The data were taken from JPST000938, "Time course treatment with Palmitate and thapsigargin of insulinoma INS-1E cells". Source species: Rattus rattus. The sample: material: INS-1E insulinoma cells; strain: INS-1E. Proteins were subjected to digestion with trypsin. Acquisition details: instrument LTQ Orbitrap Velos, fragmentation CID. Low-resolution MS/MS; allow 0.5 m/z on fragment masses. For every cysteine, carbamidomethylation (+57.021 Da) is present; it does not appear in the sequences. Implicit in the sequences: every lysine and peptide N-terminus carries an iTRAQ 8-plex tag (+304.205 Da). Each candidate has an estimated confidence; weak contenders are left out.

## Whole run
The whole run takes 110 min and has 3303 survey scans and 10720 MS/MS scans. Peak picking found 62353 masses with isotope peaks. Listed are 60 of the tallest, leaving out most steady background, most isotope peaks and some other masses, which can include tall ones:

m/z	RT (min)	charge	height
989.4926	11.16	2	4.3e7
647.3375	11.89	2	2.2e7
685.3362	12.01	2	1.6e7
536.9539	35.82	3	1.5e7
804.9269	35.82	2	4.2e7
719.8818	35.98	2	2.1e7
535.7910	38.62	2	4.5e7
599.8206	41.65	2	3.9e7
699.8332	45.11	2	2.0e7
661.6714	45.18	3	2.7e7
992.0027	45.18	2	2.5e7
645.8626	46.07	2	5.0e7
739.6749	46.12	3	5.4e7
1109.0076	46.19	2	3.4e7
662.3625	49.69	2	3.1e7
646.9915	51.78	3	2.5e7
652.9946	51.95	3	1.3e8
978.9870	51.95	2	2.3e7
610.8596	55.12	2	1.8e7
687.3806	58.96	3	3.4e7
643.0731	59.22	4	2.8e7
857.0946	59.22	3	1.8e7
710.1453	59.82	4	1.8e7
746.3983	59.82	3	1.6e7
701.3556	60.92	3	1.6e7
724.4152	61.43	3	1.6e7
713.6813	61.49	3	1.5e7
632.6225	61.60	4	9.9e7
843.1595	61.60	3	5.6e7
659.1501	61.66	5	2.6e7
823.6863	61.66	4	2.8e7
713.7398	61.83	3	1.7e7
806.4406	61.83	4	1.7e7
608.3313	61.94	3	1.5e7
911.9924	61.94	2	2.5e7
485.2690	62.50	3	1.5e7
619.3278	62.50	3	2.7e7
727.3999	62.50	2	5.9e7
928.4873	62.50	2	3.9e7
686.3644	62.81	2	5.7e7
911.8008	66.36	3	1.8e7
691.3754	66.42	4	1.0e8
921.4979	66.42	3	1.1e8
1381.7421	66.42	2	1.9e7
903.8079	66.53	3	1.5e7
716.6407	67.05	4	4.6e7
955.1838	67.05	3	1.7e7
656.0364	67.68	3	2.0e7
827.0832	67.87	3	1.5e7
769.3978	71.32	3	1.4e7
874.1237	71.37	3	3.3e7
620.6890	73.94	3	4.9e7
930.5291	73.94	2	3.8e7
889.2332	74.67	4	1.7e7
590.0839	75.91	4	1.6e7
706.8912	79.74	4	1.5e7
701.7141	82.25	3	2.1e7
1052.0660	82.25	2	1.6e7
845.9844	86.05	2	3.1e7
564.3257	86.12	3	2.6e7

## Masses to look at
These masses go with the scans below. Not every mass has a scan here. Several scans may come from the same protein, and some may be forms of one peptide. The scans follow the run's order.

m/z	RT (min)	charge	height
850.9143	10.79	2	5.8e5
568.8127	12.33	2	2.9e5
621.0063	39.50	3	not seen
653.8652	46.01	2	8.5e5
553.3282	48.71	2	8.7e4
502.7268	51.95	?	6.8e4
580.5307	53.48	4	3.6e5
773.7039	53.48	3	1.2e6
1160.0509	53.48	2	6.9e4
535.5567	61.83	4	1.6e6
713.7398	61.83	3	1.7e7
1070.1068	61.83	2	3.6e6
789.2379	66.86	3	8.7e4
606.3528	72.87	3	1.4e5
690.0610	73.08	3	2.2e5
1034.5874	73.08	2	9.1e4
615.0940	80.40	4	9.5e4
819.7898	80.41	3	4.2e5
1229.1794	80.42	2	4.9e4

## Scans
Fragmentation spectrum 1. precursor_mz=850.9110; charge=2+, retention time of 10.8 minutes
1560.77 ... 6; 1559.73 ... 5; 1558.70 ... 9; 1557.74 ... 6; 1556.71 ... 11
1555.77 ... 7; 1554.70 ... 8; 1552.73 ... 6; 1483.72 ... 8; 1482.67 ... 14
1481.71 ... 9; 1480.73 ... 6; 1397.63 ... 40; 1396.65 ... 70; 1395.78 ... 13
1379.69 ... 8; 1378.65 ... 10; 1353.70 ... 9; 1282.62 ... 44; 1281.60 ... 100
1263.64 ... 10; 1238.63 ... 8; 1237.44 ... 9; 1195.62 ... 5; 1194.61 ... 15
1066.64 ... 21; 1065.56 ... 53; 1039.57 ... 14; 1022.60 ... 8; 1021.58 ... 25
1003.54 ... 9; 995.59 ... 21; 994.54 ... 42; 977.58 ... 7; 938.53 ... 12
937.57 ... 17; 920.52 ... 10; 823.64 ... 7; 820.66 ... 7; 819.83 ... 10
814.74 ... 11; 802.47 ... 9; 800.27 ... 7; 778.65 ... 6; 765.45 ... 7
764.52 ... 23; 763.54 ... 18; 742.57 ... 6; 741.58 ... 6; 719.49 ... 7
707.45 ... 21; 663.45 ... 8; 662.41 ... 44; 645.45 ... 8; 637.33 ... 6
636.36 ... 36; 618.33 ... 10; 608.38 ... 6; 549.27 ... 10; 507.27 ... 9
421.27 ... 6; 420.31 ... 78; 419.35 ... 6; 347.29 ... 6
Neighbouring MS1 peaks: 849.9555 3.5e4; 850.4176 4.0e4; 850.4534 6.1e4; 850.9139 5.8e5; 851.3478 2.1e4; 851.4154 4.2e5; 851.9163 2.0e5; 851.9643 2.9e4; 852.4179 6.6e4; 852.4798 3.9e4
Peak labels:
y6 662.41
y7 +T 763.54
y9 +SS 937.57
y10 +G 994.54
y11 +A 1065.56
y12 +E 1194.61
y13 +S 1281.60
b1 +D 420.31
b2 +S 507.27
b3 +E 636.36
b4 +A 707.45
b5 +G 764.52
b7 +SS 938.53
b8 +T 1039.57
y6-NH3 645.45
y10-NH3 977.58
y13-H2O 1263.64
b3-H2O 618.33
b8-H2O 1021.58
a3 608.38
b7-H2O or y9-NH3 920.52
b1 isotope 421.27
b3 isotope 637.33
y6 isotope 663.45
b5 isotope 765.45
y10 isotope 995.59
b8-H2O isotope 1022.60
y11 isotope 1066.64
y12 isotope 1195.62
y13 isotope 1282.62
Interpretation: DSEAGSSTPTTSTR
How sure: 0.99
Next best: none close
From: SWI/SNF-related matrix-associated actin-dependent regulator of chromatin subfamily A member 4 (Smarca4, Q8K1P7, Rattus norvegicus)

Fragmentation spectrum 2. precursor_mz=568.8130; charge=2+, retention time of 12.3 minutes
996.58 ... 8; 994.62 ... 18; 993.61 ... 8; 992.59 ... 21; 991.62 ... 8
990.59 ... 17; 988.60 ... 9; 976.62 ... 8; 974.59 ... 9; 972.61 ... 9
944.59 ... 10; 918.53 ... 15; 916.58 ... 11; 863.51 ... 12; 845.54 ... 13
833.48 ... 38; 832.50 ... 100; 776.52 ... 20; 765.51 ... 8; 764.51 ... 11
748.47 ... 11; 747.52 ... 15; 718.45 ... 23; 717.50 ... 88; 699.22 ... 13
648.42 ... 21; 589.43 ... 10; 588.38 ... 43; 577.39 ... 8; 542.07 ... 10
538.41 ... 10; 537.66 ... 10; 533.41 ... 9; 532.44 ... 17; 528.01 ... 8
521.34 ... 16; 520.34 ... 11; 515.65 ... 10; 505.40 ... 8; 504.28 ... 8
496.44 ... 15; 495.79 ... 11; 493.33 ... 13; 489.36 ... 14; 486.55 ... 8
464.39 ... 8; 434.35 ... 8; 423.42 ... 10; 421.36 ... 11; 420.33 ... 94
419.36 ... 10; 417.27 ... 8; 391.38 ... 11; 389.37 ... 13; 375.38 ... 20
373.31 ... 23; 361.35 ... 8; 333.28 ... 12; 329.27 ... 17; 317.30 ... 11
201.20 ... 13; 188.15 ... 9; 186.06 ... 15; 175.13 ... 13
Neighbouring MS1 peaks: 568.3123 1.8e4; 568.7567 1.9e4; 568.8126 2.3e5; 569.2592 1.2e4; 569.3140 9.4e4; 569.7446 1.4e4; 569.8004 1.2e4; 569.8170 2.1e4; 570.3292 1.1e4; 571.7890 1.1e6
Peak labels:
y1 +R 175.13
y3 +SV 361.35
y4 +Q 489.36
y5 +V 588.38
y6 +E 717.50
b1 +D 420.33
b3 +EV 648.42
b4 +Q 776.52
b5 +S 863.51
b5-H2O 845.54
b6-H2O 944.59
a2 521.34
b1 isotope 421.36
y5 isotope 589.43
y6 isotope 718.45
Interpretation: DEVQSVR
How sure: 0.99
Next best: none close
From: ATP-dependent RNA helicase DHX33 (Dhx33, A6HGB4, Rattus norvegicus)

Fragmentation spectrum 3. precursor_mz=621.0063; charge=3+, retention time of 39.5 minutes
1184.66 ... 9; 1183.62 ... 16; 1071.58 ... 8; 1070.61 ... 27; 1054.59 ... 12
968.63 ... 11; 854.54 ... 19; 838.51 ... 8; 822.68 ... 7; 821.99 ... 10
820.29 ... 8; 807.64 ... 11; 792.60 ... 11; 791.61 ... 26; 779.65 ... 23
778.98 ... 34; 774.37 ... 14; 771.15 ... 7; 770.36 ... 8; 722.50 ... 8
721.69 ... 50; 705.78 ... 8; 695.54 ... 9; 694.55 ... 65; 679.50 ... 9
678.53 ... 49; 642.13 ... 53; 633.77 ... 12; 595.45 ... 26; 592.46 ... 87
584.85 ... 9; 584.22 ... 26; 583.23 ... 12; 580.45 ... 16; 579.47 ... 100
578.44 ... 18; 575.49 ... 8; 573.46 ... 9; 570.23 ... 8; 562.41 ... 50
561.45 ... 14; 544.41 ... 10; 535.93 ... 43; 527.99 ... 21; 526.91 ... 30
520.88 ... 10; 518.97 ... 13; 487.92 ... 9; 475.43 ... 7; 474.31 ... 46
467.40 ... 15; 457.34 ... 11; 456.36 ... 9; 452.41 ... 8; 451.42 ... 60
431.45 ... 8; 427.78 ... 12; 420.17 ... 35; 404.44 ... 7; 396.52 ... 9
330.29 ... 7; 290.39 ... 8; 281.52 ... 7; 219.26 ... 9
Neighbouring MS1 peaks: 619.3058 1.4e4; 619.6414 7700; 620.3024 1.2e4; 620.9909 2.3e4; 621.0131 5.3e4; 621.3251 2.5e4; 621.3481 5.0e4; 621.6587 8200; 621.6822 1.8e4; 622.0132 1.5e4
Peak labels:
y1 +K 451.42
y2 +Q 579.47
y2^2 290.39
y3 +V 678.53
y4 +L 791.61
y4^2 396.52
y10^2 721.69
b4 694.55
b7 +W[Dioxidation]AS 1070.61
b7^2 535.93
b8 +L 1183.62
b8^2 592.46
b9^2 +V 642.13
y2-H2O 561.45
y2-NH3 562.41
y7-H2O^2 575.49
b7-H2O^2 526.91
y1 isotope 452.41
y2 isotope 580.45
y3 isotope 679.50
b4 isotope 695.54
y4 isotope 792.60
b7 isotope 1071.58
b8 isotope 1184.66
Interpretation: NMGSW[Dioxidation]ASLVQK
How sure: 0.85
Next best: none close
From: Bromodomain containing 4 (Brd4, D3ZGX8, Rattus norvegicus)

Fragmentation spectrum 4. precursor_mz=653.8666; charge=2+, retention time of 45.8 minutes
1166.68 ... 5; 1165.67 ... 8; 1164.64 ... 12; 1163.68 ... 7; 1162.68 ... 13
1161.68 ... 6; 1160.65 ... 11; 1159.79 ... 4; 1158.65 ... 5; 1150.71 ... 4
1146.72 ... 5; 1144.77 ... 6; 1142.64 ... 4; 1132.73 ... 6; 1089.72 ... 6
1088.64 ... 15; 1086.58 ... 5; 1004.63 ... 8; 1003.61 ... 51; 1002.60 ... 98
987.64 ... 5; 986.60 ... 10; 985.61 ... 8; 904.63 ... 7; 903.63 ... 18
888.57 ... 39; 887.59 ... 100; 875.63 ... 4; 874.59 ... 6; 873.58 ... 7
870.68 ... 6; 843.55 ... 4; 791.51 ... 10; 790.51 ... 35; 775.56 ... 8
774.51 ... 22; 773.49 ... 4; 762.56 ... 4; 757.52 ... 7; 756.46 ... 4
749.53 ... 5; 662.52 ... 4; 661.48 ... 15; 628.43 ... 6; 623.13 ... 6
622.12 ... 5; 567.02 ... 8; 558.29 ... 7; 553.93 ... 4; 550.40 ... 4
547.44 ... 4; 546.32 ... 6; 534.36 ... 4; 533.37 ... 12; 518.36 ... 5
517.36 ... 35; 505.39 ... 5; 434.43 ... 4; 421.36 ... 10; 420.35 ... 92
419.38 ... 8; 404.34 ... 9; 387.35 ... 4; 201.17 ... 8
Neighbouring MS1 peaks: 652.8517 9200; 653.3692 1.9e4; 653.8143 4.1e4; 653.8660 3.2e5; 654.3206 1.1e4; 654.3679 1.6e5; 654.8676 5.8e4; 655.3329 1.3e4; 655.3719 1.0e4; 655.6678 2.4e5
Peak labels:
y3 +TQR 404.34
y4 +I 517.36
y6 +QE 774.51
y7 +L 887.59
b1 +D 420.35
b2 +L 533.37
b3 +Q 661.48
b4 +E 790.51
b5 +I 903.63
b6 +T 1004.63
b7 +Q 1132.73
y3-NH3 387.35
y5-H2O 628.43
y6-H2O 756.46
y6-NH3 757.52
b4-NH3 773.49
b6-H2O 986.60
a2 505.39
a4 762.56
b1 isotope 421.36
y4 isotope 518.36
b2 isotope 534.36
b3 isotope 662.52
y6 isotope 775.56
b4 isotope 791.51
y7 isotope 888.57
b5 isotope 904.63
Interpretation: DLQEITQR
How sure: 0.99
Next best: none close
From: DOP1 leucine zipper like protein B (Dop1b, A0ABK0LFK5, Rattus norvegicus)

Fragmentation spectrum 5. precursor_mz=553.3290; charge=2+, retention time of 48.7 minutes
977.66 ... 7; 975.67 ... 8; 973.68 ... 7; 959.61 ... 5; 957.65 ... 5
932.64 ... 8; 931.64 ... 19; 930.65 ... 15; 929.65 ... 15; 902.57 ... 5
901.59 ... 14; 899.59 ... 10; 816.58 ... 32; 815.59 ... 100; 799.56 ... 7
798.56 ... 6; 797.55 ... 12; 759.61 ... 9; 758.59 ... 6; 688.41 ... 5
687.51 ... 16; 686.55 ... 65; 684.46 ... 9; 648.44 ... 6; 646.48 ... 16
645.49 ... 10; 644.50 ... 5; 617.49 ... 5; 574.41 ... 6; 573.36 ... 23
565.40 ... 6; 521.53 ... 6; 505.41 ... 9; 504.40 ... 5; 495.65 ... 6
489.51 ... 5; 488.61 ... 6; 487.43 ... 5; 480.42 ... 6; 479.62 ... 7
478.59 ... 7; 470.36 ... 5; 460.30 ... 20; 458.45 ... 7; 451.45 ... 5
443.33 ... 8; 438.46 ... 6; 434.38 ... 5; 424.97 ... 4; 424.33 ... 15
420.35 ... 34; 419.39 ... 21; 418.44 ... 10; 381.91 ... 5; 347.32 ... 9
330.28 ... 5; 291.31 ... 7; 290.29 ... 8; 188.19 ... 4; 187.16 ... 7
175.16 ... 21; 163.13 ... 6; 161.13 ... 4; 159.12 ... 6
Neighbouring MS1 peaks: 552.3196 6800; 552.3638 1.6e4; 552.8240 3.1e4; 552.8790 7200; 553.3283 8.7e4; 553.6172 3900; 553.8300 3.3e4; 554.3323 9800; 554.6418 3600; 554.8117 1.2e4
Peak labels:
y1 +R 175.16
y2 +D 290.29
y3 +G 347.32
y4 +L 460.30
y5 +L 573.36
y6 +I 686.55
b1 +D 420.35
b3 +IL 646.48
b4 +L 759.61
b6 +GD 931.64
y3-NH3 330.28
y4-NH3 443.33
a2 505.41
y5 isotope 574.41
y6 isotope 687.51
b6 isotope 932.64
Interpretation: DILLGDR
How sure: 0.99
Next best: none close
From: Pejvakin (Pjvk, D3ZSE6, Rattus norvegicus)

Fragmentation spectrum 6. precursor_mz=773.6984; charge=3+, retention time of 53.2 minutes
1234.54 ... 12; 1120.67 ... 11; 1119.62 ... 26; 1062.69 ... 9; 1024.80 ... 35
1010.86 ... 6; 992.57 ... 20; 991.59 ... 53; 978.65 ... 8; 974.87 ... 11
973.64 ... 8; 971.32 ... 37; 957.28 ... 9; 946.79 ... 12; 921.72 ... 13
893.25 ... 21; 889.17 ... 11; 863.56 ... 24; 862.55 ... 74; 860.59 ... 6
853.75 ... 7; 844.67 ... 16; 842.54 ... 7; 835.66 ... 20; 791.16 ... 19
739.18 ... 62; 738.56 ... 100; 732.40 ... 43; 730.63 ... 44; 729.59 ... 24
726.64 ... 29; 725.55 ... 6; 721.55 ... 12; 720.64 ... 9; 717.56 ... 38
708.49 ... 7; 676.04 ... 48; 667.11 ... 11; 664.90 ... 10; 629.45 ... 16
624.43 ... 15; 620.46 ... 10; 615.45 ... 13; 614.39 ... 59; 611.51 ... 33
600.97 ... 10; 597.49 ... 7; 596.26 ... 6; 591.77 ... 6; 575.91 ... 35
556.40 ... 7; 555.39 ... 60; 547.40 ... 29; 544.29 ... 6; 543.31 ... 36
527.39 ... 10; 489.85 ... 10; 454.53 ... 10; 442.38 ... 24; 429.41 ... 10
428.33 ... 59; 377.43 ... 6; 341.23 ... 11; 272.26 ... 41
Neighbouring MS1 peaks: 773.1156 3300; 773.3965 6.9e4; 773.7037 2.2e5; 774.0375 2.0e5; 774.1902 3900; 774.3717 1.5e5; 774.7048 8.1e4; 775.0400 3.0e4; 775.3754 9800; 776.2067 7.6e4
Peak labels:
y2 +PR 272.26
y4 +GV 428.33
y5 +D 543.31
y6 +A 614.39
y8 +TF 862.55
y9 +E 991.59
y15^2 738.56
b1 +H 442.38
b2 +L 555.39
b10^2 664.90
b13^2 +ETF 853.75
b14^2 +A 889.17
b15^2 +D 946.79
b16^2 +G 974.87
b17^2 +V 1024.80
y6-NH3 597.49
y9-H2O 973.64
b11-H2O^2 720.64
a2 527.39
b11^2 or y15-H2O^2 729.59
b13-H2O^2 or b4 844.67
y4 isotope 429.41
y5 isotope 544.29
b2 isotope 556.40
y6 isotope 615.45
y8 isotope 863.56
y9 isotope 992.57
Interpretation: HLCEPGADGSETFADGVPR
How sure: 0.90
Next best: none close
From: Chromodomain helicase DNA binding protein 3 (Chd3, A0A8I6GIY0, Rattus norvegicus)

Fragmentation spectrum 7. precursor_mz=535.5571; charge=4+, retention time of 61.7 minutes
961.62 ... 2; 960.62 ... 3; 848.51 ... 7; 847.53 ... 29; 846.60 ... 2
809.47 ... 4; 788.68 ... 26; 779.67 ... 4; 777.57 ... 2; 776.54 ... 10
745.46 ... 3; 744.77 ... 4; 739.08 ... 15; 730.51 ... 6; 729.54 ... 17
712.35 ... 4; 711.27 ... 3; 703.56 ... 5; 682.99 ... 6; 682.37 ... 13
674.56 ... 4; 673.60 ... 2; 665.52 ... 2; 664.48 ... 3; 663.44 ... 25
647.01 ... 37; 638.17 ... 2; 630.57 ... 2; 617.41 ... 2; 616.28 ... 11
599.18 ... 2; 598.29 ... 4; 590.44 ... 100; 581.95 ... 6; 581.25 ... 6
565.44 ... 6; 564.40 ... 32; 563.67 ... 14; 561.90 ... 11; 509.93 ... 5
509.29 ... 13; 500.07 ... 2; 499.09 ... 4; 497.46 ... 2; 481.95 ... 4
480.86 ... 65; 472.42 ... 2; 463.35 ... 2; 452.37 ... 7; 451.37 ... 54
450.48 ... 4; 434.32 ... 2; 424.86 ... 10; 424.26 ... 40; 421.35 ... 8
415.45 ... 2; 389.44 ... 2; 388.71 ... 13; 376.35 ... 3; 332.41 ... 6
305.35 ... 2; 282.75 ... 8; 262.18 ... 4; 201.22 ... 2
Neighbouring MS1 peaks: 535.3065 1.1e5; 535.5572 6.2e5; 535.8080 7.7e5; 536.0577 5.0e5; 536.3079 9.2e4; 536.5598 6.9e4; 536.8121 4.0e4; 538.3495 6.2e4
Peak labels:
y1 +K 451.37
y2 +L 564.40
y2^2 282.75
y7^2 561.90
y8^2 +G 590.44
y9^2 +L 647.01
y10^2 +A 682.37
b1 +A 376.35
b2 +S 463.35
b5 +AEL 776.54
b6 +A 847.53
b6^2 424.26
b7 +L 960.62
b7^2 480.86
b8^2 +G 509.29
b13^2 788.68
b4 or y3 663.44
y11^2 or b12^2 739.08
y1 isotope 452.37
y2 isotope 565.44
b5 isotope 777.57
b6 isotope 848.51
Interpretation: ASAELALGENSEVLK
How sure: 0.99
Next best: none close
From: Aspartate aminotransferase, mitochondrial (Got2, P00507, Rattus norvegicus)

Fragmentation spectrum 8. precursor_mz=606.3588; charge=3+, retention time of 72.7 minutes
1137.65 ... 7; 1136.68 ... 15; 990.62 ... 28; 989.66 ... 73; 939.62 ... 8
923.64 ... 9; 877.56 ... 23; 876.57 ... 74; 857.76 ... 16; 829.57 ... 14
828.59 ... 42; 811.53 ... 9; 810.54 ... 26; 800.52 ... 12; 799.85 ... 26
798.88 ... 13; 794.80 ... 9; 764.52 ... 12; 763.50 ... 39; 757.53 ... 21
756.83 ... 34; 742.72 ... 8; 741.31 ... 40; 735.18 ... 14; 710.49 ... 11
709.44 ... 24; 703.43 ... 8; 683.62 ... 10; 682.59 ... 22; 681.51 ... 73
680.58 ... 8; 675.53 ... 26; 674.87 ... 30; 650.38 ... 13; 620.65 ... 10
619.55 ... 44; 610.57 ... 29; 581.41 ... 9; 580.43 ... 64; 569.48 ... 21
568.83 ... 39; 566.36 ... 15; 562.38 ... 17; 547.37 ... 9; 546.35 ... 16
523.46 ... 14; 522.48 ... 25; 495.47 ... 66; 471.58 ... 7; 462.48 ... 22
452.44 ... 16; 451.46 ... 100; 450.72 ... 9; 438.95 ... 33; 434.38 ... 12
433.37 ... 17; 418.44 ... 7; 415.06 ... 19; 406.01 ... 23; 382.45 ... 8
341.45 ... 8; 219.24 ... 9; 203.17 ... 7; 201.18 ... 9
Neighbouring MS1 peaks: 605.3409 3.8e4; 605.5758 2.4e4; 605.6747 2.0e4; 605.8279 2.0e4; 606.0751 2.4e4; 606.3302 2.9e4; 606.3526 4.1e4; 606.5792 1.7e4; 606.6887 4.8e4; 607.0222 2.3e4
Peak labels:
y1 +K 451.46
y2 +E 580.43
y3 +T 681.51
y3^2 341.45
y4 +F 828.59
y4^2 415.06
y5^2 +L 471.58
b3 +ESE 650.38
b4 +L 763.50
b5 +L 876.57
b5^2 438.95
b6 +L 989.66
b6^2 495.47
b7 +F 1136.68
b7^2 568.83
b8^2 +T 619.55
y1-H2O 433.37
y2-H2O 562.38
y4-H2O 810.54
y5-H2O 923.64
y5-H2O^2 462.48
b8-H2O^2 610.57
b9-H2O^2 674.87
y1 isotope 452.44
y2 isotope 581.41
y3 isotope 682.59
b4 isotope 764.52
y4 isotope 829.57
b5 isotope 877.56
b6 isotope 990.62
b7 isotope 1137.65
Interpretation: ESELLLFTEK
How sure: 0.90
Next best: none close
From: Ccdc186 (Ccdc186, A0ABZ3NNW6, Rattus norvegicus)

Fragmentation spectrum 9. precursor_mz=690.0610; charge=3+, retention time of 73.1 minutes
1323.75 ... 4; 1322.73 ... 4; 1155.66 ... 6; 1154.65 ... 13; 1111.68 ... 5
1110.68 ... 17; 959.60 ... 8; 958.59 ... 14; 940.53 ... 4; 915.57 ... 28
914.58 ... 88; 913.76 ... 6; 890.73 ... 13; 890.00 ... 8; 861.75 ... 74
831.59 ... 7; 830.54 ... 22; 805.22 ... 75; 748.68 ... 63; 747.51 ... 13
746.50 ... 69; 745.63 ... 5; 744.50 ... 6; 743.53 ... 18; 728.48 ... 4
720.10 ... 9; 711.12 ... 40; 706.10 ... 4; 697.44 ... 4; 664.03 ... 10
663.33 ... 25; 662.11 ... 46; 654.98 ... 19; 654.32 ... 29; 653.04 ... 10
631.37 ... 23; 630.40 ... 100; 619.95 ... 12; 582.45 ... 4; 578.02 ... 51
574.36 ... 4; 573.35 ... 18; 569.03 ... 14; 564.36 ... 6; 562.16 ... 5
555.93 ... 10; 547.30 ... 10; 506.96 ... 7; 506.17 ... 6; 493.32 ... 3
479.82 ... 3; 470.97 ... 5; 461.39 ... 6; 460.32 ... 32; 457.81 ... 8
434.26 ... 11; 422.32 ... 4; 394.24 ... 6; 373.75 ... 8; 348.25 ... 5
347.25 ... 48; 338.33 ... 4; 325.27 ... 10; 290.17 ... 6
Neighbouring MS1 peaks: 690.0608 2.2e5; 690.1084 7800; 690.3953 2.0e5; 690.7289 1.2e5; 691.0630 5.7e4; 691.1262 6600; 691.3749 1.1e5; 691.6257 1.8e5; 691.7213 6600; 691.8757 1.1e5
Peak labels:
y2 +DR 290.17
y3 +G 347.25
y4 +L 460.32
y5 +L 573.35
y6 +G 630.40
y7 +L 743.53
y8 +S 830.54
y9 +Q 958.59
y9^2 479.82
y11 +PV 1154.65
y11^2 578.02
y13 +PA 1322.73
y13^2 662.11
y14^2 +A 697.44
b1 +E 434.26
b2 +L 547.30
b4 +QA 746.50
b4^2 373.75
b6 +PA 914.58
b8 +PV 1110.68
b8^2 555.93
b9^2 +Q 619.95
b11^2 +SL 720.10
b12^2 +G 748.68
b13^2 +L 805.22
b14^2 +L 861.75
b15^2 +G 890.00
y9-H2O 940.53
y9-H2O^2 470.97
y11-H2O^2 569.03
y13-H2O^2 653.04
b4-H2O 728.48
b10-H2O^2 654.32
b11-H2O^2 711.12
y4 isotope 461.39
y5 isotope 574.36
y6 isotope 631.37
y7 isotope 744.50
b4 isotope 747.51
y8 isotope 831.59
b6 isotope 915.57
y9 isotope 959.60
b8 isotope 1111.68
y11 isotope 1155.66
y13 isotope 1323.75
Interpretation: ELQAPAPVQSLGLLGDR
How sure: 0.99
Next best: none close
From: non-specific serine/threonine protein kinase (Cdc42bpg, D3Z837, Rattus norvegicus)

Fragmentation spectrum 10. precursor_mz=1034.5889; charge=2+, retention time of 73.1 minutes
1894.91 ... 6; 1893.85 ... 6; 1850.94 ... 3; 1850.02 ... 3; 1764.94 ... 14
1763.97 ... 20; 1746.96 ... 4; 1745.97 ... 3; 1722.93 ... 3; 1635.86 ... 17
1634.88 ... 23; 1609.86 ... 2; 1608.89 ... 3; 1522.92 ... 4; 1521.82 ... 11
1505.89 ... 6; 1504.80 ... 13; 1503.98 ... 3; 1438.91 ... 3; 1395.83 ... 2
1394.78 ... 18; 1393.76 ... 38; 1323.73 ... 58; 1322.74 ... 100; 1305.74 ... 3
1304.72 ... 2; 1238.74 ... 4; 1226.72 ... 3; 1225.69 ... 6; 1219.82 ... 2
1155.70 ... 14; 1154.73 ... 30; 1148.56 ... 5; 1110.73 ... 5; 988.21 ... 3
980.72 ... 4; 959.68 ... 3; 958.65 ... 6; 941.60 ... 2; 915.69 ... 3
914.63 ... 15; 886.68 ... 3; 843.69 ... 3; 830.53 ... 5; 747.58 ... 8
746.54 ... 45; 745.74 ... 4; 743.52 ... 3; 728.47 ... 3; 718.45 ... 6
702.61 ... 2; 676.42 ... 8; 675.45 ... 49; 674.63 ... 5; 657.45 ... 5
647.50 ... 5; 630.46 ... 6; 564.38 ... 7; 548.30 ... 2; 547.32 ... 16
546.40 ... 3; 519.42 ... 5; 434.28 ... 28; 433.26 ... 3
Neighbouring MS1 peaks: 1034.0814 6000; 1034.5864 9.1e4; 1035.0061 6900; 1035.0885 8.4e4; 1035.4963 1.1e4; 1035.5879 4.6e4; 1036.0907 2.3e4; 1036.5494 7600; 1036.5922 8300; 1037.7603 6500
The same neutral mass as scan 9, in a different charge state and at about the same time. Shared peaks include that scan's b6, b8, y6, y7, y8, y9, y11 and y13.
Peak labels:
y6 630.46
y7 +L 743.52
y8 +S 830.53
y9 +Q 958.65
y11 +PV 1154.73
y12 +A 1225.69
y13 +P 1322.74
y14 +A 1393.76
y15 +Q 1521.82
y16 +L 1634.88
b1 +E 434.28
b2 +L 547.32
b3 +Q 675.45
b4 +A 746.54
b6 +PA 914.63
b8 +PV 1110.73
b9 +Q 1238.74
b11 +SL 1438.91
b13 +GL 1608.89
y9-NH3 941.60
y13-H2O 1304.72
y13-NH3 1305.74
y15-NH3 1504.80
b3-H2O 657.45
b4-H2O 728.47
a2 519.42
a3 647.50
a4 718.45
b2 isotope 548.30
b3 isotope 676.42
b4 isotope 747.58
b6 isotope 915.69
y9 isotope 959.68
y11 isotope 1155.70
y12 isotope 1226.72
y13 isotope 1323.73
y14 isotope 1394.78
y15-NH3 isotope 1505.89
y15 isotope 1522.92
b13 isotope 1609.86
y16 isotope 1635.86
Interpretation: ELQAPAPVQSLGLLGDR
How sure: 0.99
Next best: none close
From: non-specific serine/threonine protein kinase (Cdc42bpg, D3Z837, Rattus norvegicus)

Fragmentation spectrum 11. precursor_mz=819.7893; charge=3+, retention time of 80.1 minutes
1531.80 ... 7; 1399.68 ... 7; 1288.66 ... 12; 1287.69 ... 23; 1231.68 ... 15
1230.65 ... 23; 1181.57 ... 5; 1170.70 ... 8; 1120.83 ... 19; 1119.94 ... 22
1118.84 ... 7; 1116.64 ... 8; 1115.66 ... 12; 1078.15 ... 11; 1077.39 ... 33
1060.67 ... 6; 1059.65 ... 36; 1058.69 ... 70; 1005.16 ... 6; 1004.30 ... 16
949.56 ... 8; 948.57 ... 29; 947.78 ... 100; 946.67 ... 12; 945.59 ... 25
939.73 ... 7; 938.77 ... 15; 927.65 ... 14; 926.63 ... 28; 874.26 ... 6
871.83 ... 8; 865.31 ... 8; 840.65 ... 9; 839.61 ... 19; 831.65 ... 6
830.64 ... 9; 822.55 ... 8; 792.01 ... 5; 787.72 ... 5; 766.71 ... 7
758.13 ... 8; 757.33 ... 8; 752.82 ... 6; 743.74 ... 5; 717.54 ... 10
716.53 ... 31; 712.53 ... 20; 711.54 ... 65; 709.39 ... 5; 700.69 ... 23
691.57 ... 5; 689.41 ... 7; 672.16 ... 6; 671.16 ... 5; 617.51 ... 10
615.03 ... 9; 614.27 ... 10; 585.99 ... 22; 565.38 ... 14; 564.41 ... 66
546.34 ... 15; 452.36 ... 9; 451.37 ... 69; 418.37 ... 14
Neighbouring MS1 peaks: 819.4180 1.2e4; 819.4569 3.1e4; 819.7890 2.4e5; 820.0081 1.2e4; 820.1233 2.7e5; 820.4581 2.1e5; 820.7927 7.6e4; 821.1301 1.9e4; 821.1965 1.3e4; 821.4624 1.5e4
Peak labels:
y1 +K 451.37
y2 +I 564.41
y3 +F 711.54
y4 +Q 839.61
y5 +S 926.63
y7 +PF 1170.70
y7^2 585.99
y8^2 +G 614.27
y9^2 +D 672.16
y10 +G 1399.68
y10^2 700.69
b1 +I 418.37
b2 +Q 546.34
b3 +A 617.51
b4 +V 716.53
b5 +N 830.64
b6 +D 945.59
b7 +I 1058.69
b8 +G 1115.66
b9 +D 1230.65
b10 +G 1287.69
b12 +PF 1531.80
b12^2 766.71
b14^2 +SQ 874.26
b15^2 +F 947.78
b16^2 +I 1004.30
y4-NH3 822.55
y10-H2O^2 691.57
b15-H2O^2 938.77
y11^2 or b12-H2O^2 757.33
y1 isotope 452.36
y2 isotope 565.38
y3 isotope 712.53
b4 isotope 717.54
b5 isotope 831.65
y4 isotope 840.65
y5 isotope 927.65
b6 isotope 946.67
b7 isotope 1059.65
b8 isotope 1116.64
b9 isotope 1231.68
b10 isotope 1288.66
Interpretation: IQAVNDIGDGPFSQFIK
How sure: 0.99
Next best: none close
From: Fibronectin type III domain containing 3B (Fndc3b, A0ABK0LL52, Rattus norvegicus)

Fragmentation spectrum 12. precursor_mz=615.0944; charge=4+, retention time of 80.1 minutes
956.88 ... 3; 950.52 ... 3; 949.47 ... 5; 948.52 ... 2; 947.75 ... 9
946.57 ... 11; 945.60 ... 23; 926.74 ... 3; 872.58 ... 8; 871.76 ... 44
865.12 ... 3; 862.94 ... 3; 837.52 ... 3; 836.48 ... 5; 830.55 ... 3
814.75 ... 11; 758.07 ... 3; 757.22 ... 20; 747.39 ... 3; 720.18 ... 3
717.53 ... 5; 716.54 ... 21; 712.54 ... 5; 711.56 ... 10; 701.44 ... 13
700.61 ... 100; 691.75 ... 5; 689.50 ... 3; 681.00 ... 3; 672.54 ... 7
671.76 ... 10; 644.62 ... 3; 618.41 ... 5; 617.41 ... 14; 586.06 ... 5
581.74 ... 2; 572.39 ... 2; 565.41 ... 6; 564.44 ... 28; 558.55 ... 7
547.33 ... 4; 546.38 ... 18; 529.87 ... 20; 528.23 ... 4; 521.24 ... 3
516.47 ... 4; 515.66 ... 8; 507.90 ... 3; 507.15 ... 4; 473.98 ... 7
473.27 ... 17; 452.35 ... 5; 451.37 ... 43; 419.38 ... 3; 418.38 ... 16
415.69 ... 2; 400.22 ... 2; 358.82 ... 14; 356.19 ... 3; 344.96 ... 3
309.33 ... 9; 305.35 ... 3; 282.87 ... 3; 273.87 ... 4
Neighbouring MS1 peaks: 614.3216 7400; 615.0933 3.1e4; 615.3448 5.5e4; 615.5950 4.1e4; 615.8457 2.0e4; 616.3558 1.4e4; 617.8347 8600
The same neutral mass as scan 11, in a different charge state and at about the same time. The peaks in common include that scan's b5, b6, y1, y2, y3, y5, y9^2 and y10^2.
Peak labels:
y1 +K 451.37
y2 +I 564.44
y3 +F 711.56
y5 +SQ 926.74
y9^2 671.76
y10^2 +G 700.61
y11^2 +I 757.22
y12^2 +D 814.75
y13^2 +N 871.76
b1 +I 418.38
b2 +Q 546.38
b3 +A 617.41
b3^2 309.33
b4 +V 716.54
b4^2 358.82
b5 +N 830.55
b6 +D 945.60
b7^2 +I 529.87
b1 isotope 419.38
y1 isotope 452.35
b2 isotope 547.33
y2 isotope 565.41
b3 isotope 618.41
y3 isotope 712.54
b4 isotope 717.53
b6 isotope 946.57
Interpretation: IQAVNDIGDGPFSQFIK
How sure: 0.99
Next best: none close
From: Fibronectin type III domain containing 3B (Fndc3b, A0ABK0LL52, Rattus norvegicus)

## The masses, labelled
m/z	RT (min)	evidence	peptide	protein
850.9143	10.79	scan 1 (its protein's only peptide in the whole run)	DSEAGSSTPTTSTR	Smarca4 (rests on one peptide)
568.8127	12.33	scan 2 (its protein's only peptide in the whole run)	DEVQSVR	Dhx33 (rests on one peptide)
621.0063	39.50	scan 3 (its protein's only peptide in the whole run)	NMGSW[Dioxidation]ASLVQK	Brd4 (rests on one peptide)
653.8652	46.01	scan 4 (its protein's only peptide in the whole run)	DLQEITQR	Dop1b (rests on one peptide)
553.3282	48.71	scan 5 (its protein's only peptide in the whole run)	DILLGDR	Pjvk (rests on one peptide)
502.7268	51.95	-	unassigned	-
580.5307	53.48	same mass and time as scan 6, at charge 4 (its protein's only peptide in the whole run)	HLCEPGADGSETFADGVPR	Chd3 (rests on one peptide)
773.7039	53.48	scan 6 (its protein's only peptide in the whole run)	HLCEPGADGSETFADGVPR	Chd3 (rests on one peptide)
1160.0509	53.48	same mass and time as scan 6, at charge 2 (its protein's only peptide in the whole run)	HLCEPGADGSETFADGVPR	Chd3 (rests on one peptide)
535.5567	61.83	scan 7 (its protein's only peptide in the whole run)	ASAELALGENSEVLK	Got2 (rests on one peptide)
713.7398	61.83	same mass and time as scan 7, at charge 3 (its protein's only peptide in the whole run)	ASAELALGENSEVLK	Got2 (rests on one peptide)
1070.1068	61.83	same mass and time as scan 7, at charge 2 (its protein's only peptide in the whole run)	ASAELALGENSEVLK	Got2 (rests on one peptide)
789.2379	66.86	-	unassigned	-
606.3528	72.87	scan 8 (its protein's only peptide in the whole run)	ESELLLFTEK	Ccdc186 (rests on one peptide)
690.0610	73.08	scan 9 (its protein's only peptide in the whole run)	ELQAPAPVQSLGLLGDR	Cdc42bpg (rests on one peptide)
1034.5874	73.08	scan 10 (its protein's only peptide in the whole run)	ELQAPAPVQSLGLLGDR	Cdc42bpg (rests on one peptide)
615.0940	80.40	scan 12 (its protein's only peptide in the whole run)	IQAVNDIGDGPFSQFIK	Fndc3b (rests on one peptide)
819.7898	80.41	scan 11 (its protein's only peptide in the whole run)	IQAVNDIGDGPFSQFIK	Fndc3b (rests on one peptide)
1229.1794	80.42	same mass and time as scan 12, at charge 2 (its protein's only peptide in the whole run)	IQAVNDIGDGPFSQFIK	Fndc3b (rests on one peptide)